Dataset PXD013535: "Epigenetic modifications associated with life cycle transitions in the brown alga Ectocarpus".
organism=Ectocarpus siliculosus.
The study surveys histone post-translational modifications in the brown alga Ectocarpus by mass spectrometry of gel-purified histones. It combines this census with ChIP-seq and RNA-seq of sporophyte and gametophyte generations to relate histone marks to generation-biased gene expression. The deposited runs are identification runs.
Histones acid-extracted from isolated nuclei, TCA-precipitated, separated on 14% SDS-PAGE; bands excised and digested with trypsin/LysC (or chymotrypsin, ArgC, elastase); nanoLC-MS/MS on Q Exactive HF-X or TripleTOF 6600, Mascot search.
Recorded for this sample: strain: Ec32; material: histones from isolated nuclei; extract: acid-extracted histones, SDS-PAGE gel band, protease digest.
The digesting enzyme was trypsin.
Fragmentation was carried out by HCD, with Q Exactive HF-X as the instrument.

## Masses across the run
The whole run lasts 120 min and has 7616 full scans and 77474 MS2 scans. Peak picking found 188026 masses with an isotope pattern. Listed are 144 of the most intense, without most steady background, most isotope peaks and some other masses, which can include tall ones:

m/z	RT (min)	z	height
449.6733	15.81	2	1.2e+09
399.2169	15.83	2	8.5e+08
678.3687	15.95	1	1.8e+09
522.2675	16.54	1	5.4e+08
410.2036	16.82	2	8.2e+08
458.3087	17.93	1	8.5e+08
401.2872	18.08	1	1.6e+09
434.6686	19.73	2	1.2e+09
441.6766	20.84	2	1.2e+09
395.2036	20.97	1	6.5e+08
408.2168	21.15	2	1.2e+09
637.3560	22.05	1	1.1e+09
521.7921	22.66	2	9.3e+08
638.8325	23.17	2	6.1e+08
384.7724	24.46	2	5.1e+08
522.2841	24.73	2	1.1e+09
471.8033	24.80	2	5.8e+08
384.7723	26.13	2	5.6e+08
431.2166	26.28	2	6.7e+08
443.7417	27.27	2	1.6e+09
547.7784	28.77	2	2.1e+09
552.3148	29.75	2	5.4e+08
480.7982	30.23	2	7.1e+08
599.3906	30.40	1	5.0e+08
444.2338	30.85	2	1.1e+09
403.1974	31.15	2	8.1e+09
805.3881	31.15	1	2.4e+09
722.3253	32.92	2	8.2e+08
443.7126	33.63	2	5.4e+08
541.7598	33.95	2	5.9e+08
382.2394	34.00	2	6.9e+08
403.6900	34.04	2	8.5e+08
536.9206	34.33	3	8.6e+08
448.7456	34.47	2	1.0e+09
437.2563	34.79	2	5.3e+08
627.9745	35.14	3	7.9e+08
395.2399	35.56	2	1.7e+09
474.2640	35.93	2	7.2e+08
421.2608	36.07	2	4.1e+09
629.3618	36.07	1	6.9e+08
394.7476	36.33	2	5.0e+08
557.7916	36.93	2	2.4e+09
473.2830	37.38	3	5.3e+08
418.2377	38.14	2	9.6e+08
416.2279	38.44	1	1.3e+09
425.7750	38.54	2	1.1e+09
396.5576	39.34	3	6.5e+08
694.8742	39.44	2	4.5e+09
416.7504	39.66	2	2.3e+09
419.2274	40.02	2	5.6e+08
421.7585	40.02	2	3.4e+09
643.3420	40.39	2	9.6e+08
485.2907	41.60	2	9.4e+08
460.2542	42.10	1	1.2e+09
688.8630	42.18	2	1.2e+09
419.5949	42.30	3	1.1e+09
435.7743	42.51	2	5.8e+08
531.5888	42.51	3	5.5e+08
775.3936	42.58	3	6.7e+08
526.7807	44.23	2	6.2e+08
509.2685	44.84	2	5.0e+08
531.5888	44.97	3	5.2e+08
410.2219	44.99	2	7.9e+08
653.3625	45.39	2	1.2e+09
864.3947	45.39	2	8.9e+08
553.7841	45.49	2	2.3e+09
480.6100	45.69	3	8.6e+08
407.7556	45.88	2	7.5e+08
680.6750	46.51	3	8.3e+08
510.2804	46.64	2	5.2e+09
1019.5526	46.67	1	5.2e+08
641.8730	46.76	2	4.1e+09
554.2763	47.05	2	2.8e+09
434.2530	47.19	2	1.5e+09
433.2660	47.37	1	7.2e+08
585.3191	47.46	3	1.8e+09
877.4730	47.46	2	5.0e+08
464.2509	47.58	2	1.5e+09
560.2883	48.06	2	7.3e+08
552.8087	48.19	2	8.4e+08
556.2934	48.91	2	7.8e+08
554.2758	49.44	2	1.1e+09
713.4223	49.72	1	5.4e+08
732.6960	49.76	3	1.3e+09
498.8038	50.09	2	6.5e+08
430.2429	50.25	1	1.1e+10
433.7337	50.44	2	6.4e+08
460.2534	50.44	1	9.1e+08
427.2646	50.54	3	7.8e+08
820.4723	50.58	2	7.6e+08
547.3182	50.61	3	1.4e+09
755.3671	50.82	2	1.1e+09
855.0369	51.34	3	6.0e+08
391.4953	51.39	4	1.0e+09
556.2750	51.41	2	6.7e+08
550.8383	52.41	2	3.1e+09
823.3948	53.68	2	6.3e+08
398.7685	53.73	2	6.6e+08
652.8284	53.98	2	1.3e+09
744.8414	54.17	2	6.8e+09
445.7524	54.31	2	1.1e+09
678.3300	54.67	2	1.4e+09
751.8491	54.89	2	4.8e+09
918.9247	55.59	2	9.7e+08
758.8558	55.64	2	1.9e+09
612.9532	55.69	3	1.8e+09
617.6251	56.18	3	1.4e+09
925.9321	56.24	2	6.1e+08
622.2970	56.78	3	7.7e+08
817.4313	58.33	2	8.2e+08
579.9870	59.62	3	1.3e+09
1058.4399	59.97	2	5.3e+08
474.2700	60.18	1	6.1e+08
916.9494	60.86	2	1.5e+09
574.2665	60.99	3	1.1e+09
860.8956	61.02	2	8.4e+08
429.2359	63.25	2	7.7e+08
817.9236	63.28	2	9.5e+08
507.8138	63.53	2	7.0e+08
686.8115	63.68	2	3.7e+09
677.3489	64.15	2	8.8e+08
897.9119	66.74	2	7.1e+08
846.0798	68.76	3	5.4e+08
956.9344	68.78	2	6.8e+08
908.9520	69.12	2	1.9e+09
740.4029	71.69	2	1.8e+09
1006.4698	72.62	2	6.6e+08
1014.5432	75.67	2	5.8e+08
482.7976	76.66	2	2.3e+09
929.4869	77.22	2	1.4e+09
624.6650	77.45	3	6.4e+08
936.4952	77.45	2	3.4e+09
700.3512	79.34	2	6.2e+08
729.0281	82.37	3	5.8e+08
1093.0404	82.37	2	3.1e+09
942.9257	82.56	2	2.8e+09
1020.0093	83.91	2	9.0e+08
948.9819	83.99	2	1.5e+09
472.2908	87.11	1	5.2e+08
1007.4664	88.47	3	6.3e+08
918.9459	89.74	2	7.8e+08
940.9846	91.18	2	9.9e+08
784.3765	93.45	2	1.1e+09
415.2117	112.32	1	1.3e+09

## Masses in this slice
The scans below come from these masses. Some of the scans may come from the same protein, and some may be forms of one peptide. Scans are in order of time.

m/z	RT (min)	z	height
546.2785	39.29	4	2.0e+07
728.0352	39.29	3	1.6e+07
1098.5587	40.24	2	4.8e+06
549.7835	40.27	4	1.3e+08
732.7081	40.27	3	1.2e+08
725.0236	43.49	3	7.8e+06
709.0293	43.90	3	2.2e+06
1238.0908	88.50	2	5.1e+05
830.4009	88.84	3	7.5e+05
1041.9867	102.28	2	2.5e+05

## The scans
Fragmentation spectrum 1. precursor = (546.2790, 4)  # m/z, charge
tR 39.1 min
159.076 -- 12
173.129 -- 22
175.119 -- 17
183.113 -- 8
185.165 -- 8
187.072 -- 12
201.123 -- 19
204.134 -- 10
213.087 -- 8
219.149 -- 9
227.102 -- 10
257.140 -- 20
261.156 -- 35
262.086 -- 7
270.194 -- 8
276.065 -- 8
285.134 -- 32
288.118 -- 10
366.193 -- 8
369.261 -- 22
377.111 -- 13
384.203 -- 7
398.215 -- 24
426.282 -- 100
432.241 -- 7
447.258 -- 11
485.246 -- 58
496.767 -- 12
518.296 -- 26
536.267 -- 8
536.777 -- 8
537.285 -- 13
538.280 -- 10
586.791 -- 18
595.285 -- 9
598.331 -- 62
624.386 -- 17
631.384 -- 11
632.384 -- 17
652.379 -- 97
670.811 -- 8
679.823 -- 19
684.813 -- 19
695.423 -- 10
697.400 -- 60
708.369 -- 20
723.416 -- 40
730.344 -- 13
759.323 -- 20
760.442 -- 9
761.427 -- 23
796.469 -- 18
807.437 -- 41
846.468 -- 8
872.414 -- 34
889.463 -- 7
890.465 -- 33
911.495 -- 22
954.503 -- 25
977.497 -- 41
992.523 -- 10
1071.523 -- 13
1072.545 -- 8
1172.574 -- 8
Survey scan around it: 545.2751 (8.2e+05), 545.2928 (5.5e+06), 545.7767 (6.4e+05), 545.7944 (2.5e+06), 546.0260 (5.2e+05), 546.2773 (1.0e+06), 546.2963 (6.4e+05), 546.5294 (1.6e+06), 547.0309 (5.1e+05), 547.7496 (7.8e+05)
ID: RIVGPEATGETC[+57.0215]DVVISHGGK
Confidence: 0.99
Source protein: ferredoxin--NADP(+) reductase (Esi_0112_0005, D8LCX8)
Fragment assignments: {"internal TG": 159.076, "internal IS-CO": 173.129, "internal IS-H2O": 183.113, "internal GE": 187.072, "internal IS": 201.123, "y2": 204.134, "internal PE": 227.102, "y3": 261.156, "internal TC[+57.0215]": 262.086, "b2": 270.194, "internal C[+57.0215]D": 276.065, "internal TGE": 288.118, "b3": 369.261, "internal TC[+57.0215]D": 377.111, "y4": 398.215, "b4": 426.282, "b9-H2O^2": 432.241, "y5": 485.246, "b10-H2O^2": 496.767, "y10^2": 536.267, "y11^2": 586.791, "y6": 598.331, "a6": 624.386, "b6": 652.379, "y13-H2O^2": 670.811, "y13^2": 679.823, "b13-H2O^2": 684.813, "a7": 695.423, "y7": 697.400, "b7": 723.416, "y14^2": 730.344, "y8": 796.469, "b8-NH3": 807.437, "y9": 911.495, "b10-H2O": 992.523, "y10": 1071.523, "y11": 1172.574}

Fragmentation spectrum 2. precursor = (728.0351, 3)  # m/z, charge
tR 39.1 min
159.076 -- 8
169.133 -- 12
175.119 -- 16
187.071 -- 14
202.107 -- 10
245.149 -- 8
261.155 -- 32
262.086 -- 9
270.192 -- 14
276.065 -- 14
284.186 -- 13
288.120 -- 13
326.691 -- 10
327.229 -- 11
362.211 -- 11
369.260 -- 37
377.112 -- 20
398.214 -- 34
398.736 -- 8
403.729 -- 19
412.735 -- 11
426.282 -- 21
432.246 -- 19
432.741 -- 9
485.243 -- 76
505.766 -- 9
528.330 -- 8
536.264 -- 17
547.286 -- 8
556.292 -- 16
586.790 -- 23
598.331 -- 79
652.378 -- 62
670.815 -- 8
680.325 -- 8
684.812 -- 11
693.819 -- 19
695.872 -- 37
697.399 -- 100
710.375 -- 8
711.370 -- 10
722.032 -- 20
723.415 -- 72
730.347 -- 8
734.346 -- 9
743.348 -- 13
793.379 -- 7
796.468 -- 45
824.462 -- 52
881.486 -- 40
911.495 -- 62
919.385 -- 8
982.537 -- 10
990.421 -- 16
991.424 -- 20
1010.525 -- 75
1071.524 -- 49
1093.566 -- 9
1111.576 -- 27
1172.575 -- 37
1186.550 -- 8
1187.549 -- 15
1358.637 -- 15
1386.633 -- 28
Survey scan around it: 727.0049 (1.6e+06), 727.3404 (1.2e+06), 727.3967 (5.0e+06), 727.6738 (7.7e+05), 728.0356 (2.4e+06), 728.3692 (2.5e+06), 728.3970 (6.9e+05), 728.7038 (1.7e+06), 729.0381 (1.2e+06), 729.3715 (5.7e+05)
Same neutral mass as scan 1, at another charge and at about the same time. The peaks in common include that scan's y7, y8, y9, y10, y10^2, y11, y11^2 and y14^2.
ID: RIVGPEATGETC[+57.0215]DVVISHGGK
Confidence: 0.99
Source protein: ferredoxin--NADP(+) reductase (Esi_0112_0005, D8LCX8)
Fragment assignments: {"internal TG": 159.076, "internal GE": 187.071, "y3": 261.155, "internal TC[+57.0215]": 262.086, "b2": 270.192, "internal C[+57.0215]D": 276.065, "internal TGE": 288.120, "b6^2": 326.691, "b7^2": 362.211, "b3": 369.260, "internal TC[+57.0215]D": 377.112, "y4": 398.214, "y8^2": 398.736, "b8-H2O^2": 403.729, "b8^2": 412.735, "b4": 426.282, "y5": 485.243, "b10^2": 505.766, "y10^2": 536.264, "b11-H2O^2": 547.286, "b11^2": 556.292, "y11^2": 586.790, "y6": 598.331, "b6": 652.378, "y13-H2O^2": 670.815, "b13-H2O^2": 684.812, "b13^2": 693.819, "y7": 697.399, "p-H2O^3": 722.032, "b7": 723.415, "y14^2": 730.347, "b14-H2O^2": 734.346, "b14^2": 743.348, "y8": 796.468, "b8": 824.462, "b9": 881.486, "y9": 911.495, "a10": 982.537, "b10": 1010.525, "y10": 1071.524, "b11-H2O": 1093.566, "b11": 1111.576, "y11": 1172.575, "y13": 1358.637, "b13": 1386.633}

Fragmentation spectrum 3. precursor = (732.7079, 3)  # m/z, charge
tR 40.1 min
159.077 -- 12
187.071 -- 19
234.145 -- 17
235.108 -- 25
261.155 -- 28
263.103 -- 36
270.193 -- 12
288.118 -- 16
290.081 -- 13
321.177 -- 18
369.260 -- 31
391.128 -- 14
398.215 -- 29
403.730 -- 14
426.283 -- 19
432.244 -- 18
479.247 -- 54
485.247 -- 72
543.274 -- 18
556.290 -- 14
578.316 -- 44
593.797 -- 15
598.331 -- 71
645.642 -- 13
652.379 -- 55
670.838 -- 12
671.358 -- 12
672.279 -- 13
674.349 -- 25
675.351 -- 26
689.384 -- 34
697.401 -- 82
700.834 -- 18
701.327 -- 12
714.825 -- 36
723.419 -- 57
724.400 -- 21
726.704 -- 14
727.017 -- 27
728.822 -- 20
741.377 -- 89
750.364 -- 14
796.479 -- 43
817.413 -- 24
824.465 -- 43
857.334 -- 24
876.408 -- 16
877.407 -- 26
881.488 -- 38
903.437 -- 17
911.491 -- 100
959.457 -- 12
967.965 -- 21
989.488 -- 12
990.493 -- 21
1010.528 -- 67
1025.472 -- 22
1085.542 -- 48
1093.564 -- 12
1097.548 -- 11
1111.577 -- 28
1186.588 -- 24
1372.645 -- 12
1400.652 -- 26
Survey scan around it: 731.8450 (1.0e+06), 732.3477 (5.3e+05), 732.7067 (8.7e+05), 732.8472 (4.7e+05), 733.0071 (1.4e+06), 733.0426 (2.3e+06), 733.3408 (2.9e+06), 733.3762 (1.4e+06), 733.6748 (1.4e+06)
Compared with scan 1, this peptide measures about 14.01 Da heavier. The peaks in common include that scan's b7, y3, y4, y5, y6, y7, y8 and y9. Moved by the same mass, divided by the ion's charge: scan 1's y10 to 1085.542, y10^2 to 543.274, y11 to 1186.588, y11^2 to 593.797.
ID: RIVGPEATGETC[+71.0371]DVVISHGGK
Confidence: 0.90
Source protein: ferredoxin--NADP(+) reductase (Esi_0112_0005, D8LCX8)
Fragment assignments: {"internal TG": 159.077, "internal GE": 187.071, "y3": 261.155, "b2": 270.193, "internal TGE": 288.118, "internal C[+71.0371]D": 290.081, "b3": 369.260, "internal TC[+71.0371]D": 391.128, "y4": 398.215, "b8-H2O^2": 403.730, "b4": 426.283, "b9-H2O^2": 432.244, "y5": 485.247, "y10^2": 543.274, "b11^2": 556.290, "y11^2": 593.797, "y6": 598.331, "b6": 652.379, "y7": 697.401, "b13^2": 700.834, "b7": 723.419, "p-H2O^3": 726.704, "b14^2": 750.364, "y8": 796.479, "b8": 824.465, "y17-NH3^2": 877.407, "b9": 881.488, "y9": 911.491, "b10": 1010.528, "y10": 1085.542, "b11-H2O": 1093.564, "b11": 1111.577, "y11": 1186.588, "y13": 1372.645, "b13": 1400.652}

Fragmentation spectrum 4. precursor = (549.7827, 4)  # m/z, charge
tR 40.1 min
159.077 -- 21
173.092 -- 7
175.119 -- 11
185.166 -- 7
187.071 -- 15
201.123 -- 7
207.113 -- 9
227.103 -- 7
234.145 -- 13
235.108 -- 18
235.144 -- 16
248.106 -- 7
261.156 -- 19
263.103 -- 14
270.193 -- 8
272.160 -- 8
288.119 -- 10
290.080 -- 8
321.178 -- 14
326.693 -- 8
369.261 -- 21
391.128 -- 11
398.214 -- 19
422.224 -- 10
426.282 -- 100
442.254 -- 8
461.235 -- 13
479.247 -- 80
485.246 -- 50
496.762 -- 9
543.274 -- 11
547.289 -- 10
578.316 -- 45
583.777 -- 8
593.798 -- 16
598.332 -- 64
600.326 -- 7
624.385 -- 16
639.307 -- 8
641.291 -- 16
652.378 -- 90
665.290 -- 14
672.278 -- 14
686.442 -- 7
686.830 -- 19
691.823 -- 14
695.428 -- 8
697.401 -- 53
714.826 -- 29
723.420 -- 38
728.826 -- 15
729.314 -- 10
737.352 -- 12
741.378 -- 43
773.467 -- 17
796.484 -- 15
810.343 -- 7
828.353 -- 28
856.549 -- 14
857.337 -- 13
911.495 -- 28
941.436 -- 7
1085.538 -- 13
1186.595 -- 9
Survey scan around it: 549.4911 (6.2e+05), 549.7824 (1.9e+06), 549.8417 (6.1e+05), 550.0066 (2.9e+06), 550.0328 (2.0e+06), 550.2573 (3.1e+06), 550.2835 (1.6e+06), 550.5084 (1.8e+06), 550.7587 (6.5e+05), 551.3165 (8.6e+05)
Same neutral mass as scan 3, in a different charge state and at about the same time. Shared peaks include scan 3's y5, y6, y7, y9, y10, y10^2, y11 and y11^2.
ID: RIVGPEATGETC[+71.0371]DVVISHGGK
Confidence: 0.90
Source protein: ferredoxin--NADP(+) reductase (Esi_0112_0005, D8LCX8)
Fragment assignments: {"internal TG": 159.077, "internal AT": 173.092, "internal GE": 187.071, "internal IS": 201.123, "internal PE": 227.103, "y3": 261.156, "b2": 270.193, "internal TGE": 288.119, "internal C[+71.0371]D": 290.080, "b6^2": 326.693, "b3": 369.261, "internal TC[+71.0371]D": 391.128, "y4": 398.214, "b4": 426.282, "y5": 485.246, "b10-H2O^2": 496.762, "y10^2": 543.274, "b11-H2O^2": 547.289, "y11^2": 593.798, "y6": 598.332, "a6": 624.385, "b6": 652.378, "y13^2": 686.830, "b13-H2O^2": 691.823, "y7": 697.401, "b7": 723.420, "y14^2": 737.352, "y9": 911.495, "y10": 1085.538, "y11": 1186.595}

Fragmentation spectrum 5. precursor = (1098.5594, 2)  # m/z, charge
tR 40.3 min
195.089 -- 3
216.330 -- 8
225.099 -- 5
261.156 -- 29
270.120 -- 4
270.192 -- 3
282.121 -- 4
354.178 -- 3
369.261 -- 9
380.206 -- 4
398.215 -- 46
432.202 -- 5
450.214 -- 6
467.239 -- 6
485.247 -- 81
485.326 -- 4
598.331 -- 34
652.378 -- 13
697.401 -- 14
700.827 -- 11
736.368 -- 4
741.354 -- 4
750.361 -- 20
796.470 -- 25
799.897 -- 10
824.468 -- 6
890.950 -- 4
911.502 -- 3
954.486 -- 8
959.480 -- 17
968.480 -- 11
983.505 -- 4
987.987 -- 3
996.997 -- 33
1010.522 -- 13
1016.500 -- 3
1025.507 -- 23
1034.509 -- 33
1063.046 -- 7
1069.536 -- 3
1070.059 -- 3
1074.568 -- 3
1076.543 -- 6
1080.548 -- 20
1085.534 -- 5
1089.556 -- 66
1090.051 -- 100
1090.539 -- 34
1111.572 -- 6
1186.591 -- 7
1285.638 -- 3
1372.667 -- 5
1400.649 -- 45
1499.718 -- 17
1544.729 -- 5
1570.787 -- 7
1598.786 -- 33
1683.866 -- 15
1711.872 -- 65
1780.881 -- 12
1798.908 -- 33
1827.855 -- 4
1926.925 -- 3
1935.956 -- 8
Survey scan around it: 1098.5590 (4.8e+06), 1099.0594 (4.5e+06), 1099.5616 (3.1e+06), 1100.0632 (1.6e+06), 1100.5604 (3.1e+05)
The same neutral mass as scan 3, in a different charge state and at about the same time. The peaks in common include scan 3's y5, y6, y7, y8, y9, y10, y11 and y13.
ID: RIVGPEATGETC[+71.0371]DVVISHGGK
Confidence: 0.90
Source protein: ferredoxin--NADP(+) reductase (Esi_0112_0005, D8LCX8)
Fragment assignments: {"internal HG": 195.089, "internal SH": 225.099, "y3": 261.156, "b2": 270.192, "internal SHG": 282.121, "b3": 369.261, "y4-H2O": 380.206, "y4": 398.215, "y5-H2O": 467.239, "y5": 485.247, "y6": 598.331, "b6": 652.378, "y7": 697.401, "b13^2": 700.827, "b14-H2O^2": 741.354, "b14^2": 750.361, "y8": 796.470, "b15^2": 799.897, "b8": 824.468, "b17-H2O^2": 890.950, "y9": 911.502, "b18-H2O^2": 959.480, "b18^2": 968.480, "b19-H2O^2": 987.987, "b19^2": 996.997, "b10": 1010.522, "b20-H2O^2": 1016.500, "b20^2": 1025.507, "y10": 1085.534, "p-H2O^2": 1089.556, "p-NH3^2": 1090.051, "b11": 1111.572, "y11": 1186.591, "y13": 1372.667, "b13": 1400.649, "b14": 1499.718, "y15": 1544.729, "a15": 1570.787, "b15": 1598.786, "a16": 1683.866, "b16": 1711.872, "b17-H2O": 1780.881, "b17": 1798.908, "y18": 1827.855, "y19": 1926.925, "b18": 1935.956}

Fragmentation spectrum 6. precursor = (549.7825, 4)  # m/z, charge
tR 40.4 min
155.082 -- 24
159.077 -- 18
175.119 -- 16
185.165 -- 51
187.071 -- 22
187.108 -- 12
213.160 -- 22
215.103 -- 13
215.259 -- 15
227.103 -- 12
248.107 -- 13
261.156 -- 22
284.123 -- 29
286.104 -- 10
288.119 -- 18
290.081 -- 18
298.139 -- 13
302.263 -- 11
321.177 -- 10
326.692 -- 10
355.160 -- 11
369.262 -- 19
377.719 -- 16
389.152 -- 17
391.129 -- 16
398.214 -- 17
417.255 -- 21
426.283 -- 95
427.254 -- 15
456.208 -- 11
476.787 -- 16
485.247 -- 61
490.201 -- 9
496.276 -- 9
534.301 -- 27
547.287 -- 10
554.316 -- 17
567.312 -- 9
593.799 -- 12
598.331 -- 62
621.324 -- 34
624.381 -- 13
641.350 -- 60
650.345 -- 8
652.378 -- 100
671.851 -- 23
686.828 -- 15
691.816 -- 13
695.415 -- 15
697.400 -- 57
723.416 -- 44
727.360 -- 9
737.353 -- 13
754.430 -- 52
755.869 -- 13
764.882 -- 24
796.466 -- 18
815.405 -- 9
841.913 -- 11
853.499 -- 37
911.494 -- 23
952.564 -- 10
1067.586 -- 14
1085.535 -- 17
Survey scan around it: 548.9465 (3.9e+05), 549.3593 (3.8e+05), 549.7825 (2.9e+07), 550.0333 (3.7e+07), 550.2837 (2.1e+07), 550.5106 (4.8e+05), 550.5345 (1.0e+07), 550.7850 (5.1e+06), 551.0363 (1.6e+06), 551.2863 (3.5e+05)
Same precursor as scan 4 and at about the same time. Shared peaks include scan 4's y5, y6, y7, y9, y10, y11^2, y13^2 and y14^2.
ID: RIVGPEATGETC[+71.0371]DVVISHGGK
Confidence: 0.90
Source protein: ferredoxin--NADP(+) reductase (Esi_0112_0005, D8LCX8)
Fragment assignments: {"internal GP": 155.082, "internal TG": 159.077, "internal IV-CO": 185.165, "internal GE": 187.071, "y2-NH3": 187.108, "internal IV": 213.160, "internal DV": 215.103, "internal PE": 227.103, "y3": 261.156, "internal GPE": 284.123, "internal TGE": 288.119, "internal C[+71.0371]D": 290.081, "internal PEA": 298.139, "b6^2": 326.692, "internal GPEA": 355.160, "b3": 369.262, "internal C[+71.0371]DV": 389.152, "internal TC[+71.0371]D": 391.129, "y4": 398.214, "b4": 426.283, "internal DVVI": 427.254, "internal PEATG": 456.208, "y5": 485.247, "b11-H2O^2": 547.287, "y11^2": 593.799, "y6": 598.331, "a6": 624.381, "b6": 652.378, "y13^2": 686.828, "b13-H2O^2": 691.816, "a7": 695.415, "y7": 697.400, "b7": 723.416, "y14^2": 737.353, "y8": 796.466, "y9": 911.494, "y10": 1085.535}

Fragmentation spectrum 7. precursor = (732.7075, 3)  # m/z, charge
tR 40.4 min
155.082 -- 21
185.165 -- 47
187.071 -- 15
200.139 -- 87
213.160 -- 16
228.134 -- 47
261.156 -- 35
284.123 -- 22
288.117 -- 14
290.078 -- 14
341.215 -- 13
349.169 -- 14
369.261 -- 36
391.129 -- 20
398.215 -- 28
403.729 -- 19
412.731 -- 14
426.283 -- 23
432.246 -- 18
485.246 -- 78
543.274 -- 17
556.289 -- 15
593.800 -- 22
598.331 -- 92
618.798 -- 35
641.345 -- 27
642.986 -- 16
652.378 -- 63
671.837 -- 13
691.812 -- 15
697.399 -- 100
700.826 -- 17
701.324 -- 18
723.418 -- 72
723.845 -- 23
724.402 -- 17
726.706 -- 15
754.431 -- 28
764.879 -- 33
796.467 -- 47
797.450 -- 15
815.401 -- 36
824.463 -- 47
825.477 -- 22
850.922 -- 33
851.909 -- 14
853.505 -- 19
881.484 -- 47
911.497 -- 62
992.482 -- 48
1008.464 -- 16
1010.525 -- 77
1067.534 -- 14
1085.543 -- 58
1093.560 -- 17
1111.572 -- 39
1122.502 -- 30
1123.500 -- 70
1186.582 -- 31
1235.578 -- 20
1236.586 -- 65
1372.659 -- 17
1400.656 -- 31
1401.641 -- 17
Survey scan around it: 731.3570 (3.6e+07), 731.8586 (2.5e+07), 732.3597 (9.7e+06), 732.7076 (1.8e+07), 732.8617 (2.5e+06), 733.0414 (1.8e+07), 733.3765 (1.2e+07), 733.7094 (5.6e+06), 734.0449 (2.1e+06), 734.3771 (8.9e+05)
Same neutral mass as scan 6, at another charge and at about the same time. The peaks in common include scan 6's y4, y5, y6, y7, y8, y9, y10 and y11^2.
ID: RIVGPEATGETC[+71.0371]DVVISHGGK
Confidence: 0.90
Source protein: ferredoxin--NADP(+) reductase (Esi_0112_0005, D8LCX8)
Fragment assignments: {"internal GP": 155.082, "internal IV-CO": 185.165, "internal GE": 187.071, "internal IV": 213.160, "y3": 261.156, "internal GPE": 284.123, "internal TGE": 288.117, "internal C[+71.0371]D": 290.078, "b3": 369.261, "internal TC[+71.0371]D": 391.129, "y4": 398.215, "b8-H2O^2": 403.729, "b8^2": 412.731, "b4": 426.283, "y5": 485.246, "y10^2": 543.274, "b11^2": 556.289, "y11^2": 593.800, "y6": 598.331, "b6": 652.378, "y7": 697.399, "b13^2": 700.826, "b13^2+i": 701.324, "b7": 723.418, "p-H2O^3": 726.706, "y8": 796.467, "b8": 824.463, "b9": 881.484, "y9": 911.497, "b10": 1010.525, "y10-H2O": 1067.534, "y10": 1085.543, "b11-H2O": 1093.560, "b11": 1111.572, "y11": 1186.582, "y13": 1372.659, "b13": 1400.656}

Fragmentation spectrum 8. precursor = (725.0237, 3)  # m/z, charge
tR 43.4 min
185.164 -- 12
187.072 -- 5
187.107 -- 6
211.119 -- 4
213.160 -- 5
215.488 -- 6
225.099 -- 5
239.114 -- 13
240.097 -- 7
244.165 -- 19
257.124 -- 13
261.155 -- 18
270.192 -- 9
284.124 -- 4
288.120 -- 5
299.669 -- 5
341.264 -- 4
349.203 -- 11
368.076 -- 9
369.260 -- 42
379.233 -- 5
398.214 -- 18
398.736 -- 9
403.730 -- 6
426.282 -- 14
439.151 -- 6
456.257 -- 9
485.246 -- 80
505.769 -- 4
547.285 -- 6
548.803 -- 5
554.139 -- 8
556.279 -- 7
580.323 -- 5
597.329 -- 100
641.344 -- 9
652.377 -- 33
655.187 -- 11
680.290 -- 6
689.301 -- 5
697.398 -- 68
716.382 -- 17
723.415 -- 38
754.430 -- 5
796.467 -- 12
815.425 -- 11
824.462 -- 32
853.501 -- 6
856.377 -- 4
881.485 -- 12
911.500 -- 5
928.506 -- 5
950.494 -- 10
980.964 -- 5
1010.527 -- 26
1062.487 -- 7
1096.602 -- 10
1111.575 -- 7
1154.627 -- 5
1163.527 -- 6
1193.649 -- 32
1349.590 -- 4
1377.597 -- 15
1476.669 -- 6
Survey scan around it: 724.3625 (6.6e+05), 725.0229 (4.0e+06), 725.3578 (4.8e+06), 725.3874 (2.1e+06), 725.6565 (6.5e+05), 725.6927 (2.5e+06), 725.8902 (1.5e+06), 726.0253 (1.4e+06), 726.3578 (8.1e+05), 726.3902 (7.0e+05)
Relative to scan 2, the neutral mass is about 9.03 Da lighter. The peaks in common include that scan's b11, y3, y4, y5, y7, y8, y8^2 and y9. Moved by the same mass, divided by the ion's charge: scan 2's b13 to 1377.597, b13^2 to 689.301, y10 to 1062.487, y11 to 1163.527, y13 to 1349.590.
ID: RIVGPEATGETC[+47.9847]DVVISHGGK
Confidence: 0.90
Source protein: ferredoxin--NADP(+) reductase (Esi_0112_0005, D8LCX8)
Fragment assignments: {"internal IV-CO": 185.164, "internal GE": 187.072, "y2-NH3": 187.107, "internal IV": 213.160, "internal SH": 225.099, "y3": 261.155, "b2": 270.192, "internal GPE": 284.124, "internal TGE": 288.120, "y6^2": 299.669, "a3": 341.264, "y7^2": 349.203, "internal TC[+47.9847]D": 368.076, "b3": 369.260, "y4": 398.214, "y8^2": 398.736, "b8-H2O^2": 403.730, "b4": 426.282, "y5": 485.246, "b10^2": 505.769, "b11-H2O^2": 547.285, "y6-H2O": 580.323, "b6": 652.377, "b13-H2O^2": 680.290, "b13^2": 689.301, "y7": 697.398, "b7": 723.415, "y8": 796.467, "b8": 824.462, "b9": 881.485, "y9": 911.500, "b10": 1010.527, "y10": 1062.487, "b11": 1111.575, "y11": 1163.527, "y13": 1349.590, "b13": 1377.597, "b14": 1476.669}

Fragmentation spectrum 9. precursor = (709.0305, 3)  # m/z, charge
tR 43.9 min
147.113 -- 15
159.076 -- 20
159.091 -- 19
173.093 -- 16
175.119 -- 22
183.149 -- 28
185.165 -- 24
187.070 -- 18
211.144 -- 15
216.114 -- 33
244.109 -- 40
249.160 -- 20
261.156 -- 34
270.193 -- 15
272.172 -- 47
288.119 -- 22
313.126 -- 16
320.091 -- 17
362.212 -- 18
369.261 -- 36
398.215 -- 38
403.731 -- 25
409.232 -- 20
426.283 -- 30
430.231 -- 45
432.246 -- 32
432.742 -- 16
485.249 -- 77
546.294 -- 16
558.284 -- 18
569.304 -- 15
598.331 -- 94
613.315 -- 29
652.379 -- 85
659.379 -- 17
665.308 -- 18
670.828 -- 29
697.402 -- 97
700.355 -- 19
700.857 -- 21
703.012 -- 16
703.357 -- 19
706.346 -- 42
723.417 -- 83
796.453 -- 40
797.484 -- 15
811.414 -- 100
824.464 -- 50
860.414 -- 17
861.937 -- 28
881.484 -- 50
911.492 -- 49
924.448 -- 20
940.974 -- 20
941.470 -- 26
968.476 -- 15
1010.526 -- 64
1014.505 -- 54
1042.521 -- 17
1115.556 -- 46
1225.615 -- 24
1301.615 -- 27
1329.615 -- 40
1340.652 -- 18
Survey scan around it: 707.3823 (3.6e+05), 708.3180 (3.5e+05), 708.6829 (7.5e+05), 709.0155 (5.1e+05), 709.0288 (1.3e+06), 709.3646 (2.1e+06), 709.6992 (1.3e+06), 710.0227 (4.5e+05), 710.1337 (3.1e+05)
Relative to scan 2, this peptide measures about 57.01 Da lighter. The peaks in common include that scan's b9, b10, y3, y4, y5, y6, y7 and y9. Shifted by that mass, divided by the ion's charge: scan 2's b13 to 1329.615, b13^2 to 665.308, y10 to 1014.505, y11 to 1115.556, y11^2 to 558.284.
ID: RIVGPEATGETCDVVISHGGK
Confidence: 0.99
Source protein: ferredoxin--NADP(+) reductase (Esi_0112_0005, D8LCX8)
Fragment assignments: {"y1": 147.113, "internal TG": 159.076, "internal AT": 173.093, "internal GE": 187.070, "y3": 261.156, "b2": 270.193, "internal TGE": 288.119, "internal TCD": 320.091, "b7^2": 362.212, "b3": 369.261, "y4": 398.215, "b8-H2O^2": 403.731, "b4": 426.283, "b9-H2O^2": 432.246, "y5": 485.249, "y11^2": 558.284, "y6": 598.331, "b6": 652.379, "b13^2": 665.308, "y7": 697.402, "p-NH3^3": 703.357, "b7": 723.417, "b8": 824.464, "b9": 881.484, "y9": 911.492, "b18-NH3^2": 924.448, "b10": 1010.526, "y10": 1014.505, "y11": 1115.556, "y13": 1301.615, "b13": 1329.615}

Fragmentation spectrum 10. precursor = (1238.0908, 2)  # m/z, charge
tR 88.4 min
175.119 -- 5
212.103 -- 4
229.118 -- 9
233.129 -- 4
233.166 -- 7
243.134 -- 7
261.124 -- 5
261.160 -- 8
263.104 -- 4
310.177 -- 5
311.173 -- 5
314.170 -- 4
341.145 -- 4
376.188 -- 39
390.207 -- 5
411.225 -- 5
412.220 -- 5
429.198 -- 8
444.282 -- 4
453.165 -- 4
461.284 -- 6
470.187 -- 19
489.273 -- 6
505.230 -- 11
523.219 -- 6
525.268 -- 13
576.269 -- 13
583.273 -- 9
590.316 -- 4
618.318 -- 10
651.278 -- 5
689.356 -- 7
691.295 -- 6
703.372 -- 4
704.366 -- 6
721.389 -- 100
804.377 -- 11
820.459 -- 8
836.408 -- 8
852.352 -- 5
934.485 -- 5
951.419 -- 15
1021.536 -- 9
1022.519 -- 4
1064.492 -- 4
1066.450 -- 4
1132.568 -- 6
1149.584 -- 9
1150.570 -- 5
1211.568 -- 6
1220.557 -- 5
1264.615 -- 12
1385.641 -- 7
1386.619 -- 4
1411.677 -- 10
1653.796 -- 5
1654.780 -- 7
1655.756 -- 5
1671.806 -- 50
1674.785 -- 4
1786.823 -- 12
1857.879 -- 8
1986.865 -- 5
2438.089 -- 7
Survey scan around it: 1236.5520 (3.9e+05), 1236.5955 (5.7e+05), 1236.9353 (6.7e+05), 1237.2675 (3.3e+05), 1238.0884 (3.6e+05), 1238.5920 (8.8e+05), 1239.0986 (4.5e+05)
ID: LDFLEADPYFDQSNVPVNTYK
Confidence: 0.99
Source protein: ferredoxin--NADP(+) reductase (Esi_0112_0005, D8LCX8)
Fragment assignments: {"b2": 229.118, "internal PY-CO": 233.129, "internal FL-CO": 233.166, "internal LE": 243.134, "internal PY": 261.124, "internal FL": 261.160, "internal DF": 263.104, "y2": 310.177, "internal NVP": 311.173, "internal LEA": 314.170, "b3": 376.188, "y3": 411.225, "internal PVNT": 412.220, "internal LEAD": 429.198, "b4": 489.273, "internal DFLE": 505.230, "internal DPYF": 523.219, "y4": 525.268, "a5": 590.316, "b5": 618.318, "internal PYFDQ": 651.278, "b6": 689.356, "y6-H2O": 703.372, "y6-NH3": 704.366, "y6": 721.389, "b7": 804.377, "y7": 820.459, "y14^2": 836.408, "y8": 934.485, "y9": 1021.536, "b9": 1064.492, "y10-NH3": 1132.568, "y10": 1149.584, "b10": 1211.568, "y11": 1264.615, "y12": 1411.677, "y14-H2O": 1653.796, "y14-NH3": 1654.780, "y14": 1671.806, "y15": 1786.823, "y16": 1857.879}

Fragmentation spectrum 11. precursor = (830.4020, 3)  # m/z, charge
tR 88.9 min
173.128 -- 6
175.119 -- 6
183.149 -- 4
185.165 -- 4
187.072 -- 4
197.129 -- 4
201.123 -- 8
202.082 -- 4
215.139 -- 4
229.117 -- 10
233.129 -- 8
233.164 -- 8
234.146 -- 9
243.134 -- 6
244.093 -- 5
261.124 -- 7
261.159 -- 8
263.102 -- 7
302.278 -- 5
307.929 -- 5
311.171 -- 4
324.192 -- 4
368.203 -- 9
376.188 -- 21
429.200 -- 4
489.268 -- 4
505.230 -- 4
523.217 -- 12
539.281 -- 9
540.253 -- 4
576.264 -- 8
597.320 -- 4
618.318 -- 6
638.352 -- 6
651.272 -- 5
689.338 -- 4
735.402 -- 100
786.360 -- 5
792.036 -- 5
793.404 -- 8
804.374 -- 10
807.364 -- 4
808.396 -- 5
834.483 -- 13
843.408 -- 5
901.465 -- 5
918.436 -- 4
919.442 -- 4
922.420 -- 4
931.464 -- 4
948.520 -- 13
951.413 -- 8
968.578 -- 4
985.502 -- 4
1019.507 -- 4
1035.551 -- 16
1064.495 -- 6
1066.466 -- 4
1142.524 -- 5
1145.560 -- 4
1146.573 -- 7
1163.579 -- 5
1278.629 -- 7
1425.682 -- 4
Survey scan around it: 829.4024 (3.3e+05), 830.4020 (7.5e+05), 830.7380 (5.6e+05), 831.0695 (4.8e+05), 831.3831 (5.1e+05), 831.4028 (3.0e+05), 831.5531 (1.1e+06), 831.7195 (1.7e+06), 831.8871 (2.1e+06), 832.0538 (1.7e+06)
ID: no confident match

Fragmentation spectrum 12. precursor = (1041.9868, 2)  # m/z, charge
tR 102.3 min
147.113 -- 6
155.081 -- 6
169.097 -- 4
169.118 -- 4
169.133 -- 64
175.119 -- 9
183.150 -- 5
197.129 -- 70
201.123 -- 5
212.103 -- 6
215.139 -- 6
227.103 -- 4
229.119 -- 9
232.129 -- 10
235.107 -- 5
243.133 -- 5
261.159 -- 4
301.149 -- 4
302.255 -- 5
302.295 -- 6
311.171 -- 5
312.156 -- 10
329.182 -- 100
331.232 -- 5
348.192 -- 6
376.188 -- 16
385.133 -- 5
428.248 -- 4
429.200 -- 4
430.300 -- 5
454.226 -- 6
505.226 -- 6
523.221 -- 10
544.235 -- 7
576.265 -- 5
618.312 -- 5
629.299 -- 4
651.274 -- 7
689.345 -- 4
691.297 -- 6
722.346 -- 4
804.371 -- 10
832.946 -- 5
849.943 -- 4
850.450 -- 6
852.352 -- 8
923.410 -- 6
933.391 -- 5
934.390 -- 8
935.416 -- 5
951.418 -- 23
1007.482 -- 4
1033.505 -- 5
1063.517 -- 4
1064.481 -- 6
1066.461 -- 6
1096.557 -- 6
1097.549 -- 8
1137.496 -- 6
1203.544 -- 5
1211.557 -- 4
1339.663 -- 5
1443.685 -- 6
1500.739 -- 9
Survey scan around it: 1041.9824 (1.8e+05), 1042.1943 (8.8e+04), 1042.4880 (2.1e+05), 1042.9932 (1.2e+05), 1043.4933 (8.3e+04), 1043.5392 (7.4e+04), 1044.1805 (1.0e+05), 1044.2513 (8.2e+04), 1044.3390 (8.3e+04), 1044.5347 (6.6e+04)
Compared with scan 10, the neutral mass is about 392.21 Da lighter. The peaks in common include scan 10's b2, b3, b5, b6, b7, b9 and b10. Shifted by that mass: scan 10's y6 to 329.182 (y3 here), y7 to 428.248 (y4 here).
ID: LDFLEADPYFDQSNVPVN
Confidence: 0.99
Source protein: ferredoxin--NADP(+) reductase (Esi_0112_0005, D8LCX8)
Fragment assignments: {"a2": 201.123, "b2": 229.119, "y2": 232.129, "internal SNV": 301.149, "y3-H2O": 311.171, "y3-NH3": 312.156, "y3": 329.182, "a3": 348.192, "b3": 376.188, "y4": 428.248, "internal DFLE": 505.226, "internal DPYF": 523.221, "b5": 618.312, "internal PYFDQ": 651.274, "b6": 689.345, "b7": 804.371, "b9": 1064.481, "b10": 1211.557}

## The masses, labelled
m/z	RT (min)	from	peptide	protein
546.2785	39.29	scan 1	RIVGPEATGETC[+57.0215]DVVISHGGK	ferredoxin--NADP(+) reductase (D8LCX8)
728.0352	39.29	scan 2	RIVGPEATGETC[+57.0215]DVVISHGGK	ferredoxin--NADP(+) reductase (D8LCX8)
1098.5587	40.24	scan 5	RIVGPEATGETC[+71.0371]DVVISHGGK	ferredoxin--NADP(+) reductase (D8LCX8)
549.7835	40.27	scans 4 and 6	RIVGPEATGETC[+71.0371]DVVISHGGK	ferredoxin--NADP(+) reductase (D8LCX8)
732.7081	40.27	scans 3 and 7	RIVGPEATGETC[+71.0371]DVVISHGGK	ferredoxin--NADP(+) reductase (D8LCX8)
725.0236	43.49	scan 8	RIVGPEATGETC[+47.9847]DVVISHGGK	ferredoxin--NADP(+) reductase (D8LCX8)
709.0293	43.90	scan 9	RIVGPEATGETCDVVISHGGK	ferredoxin--NADP(+) reductase (D8LCX8)
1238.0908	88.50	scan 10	LDFLEADPYFDQSNVPVNTYK	ferredoxin--NADP(+) reductase (D8LCX8)
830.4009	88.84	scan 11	unknown	-
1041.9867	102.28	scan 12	LDFLEADPYFDQSNVPVN	ferredoxin--NADP(+) reductase (D8LCX8)

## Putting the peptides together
- Scans 1, 2, 3, 4, 5, 6, 7, 8, 9, 10 and 12: 3 peptides of ferredoxin--NADP(+) reductase (Esi_0112_0005, D8LCX8). These scans cover residues 78-98 and 112-132 of its 414 residues.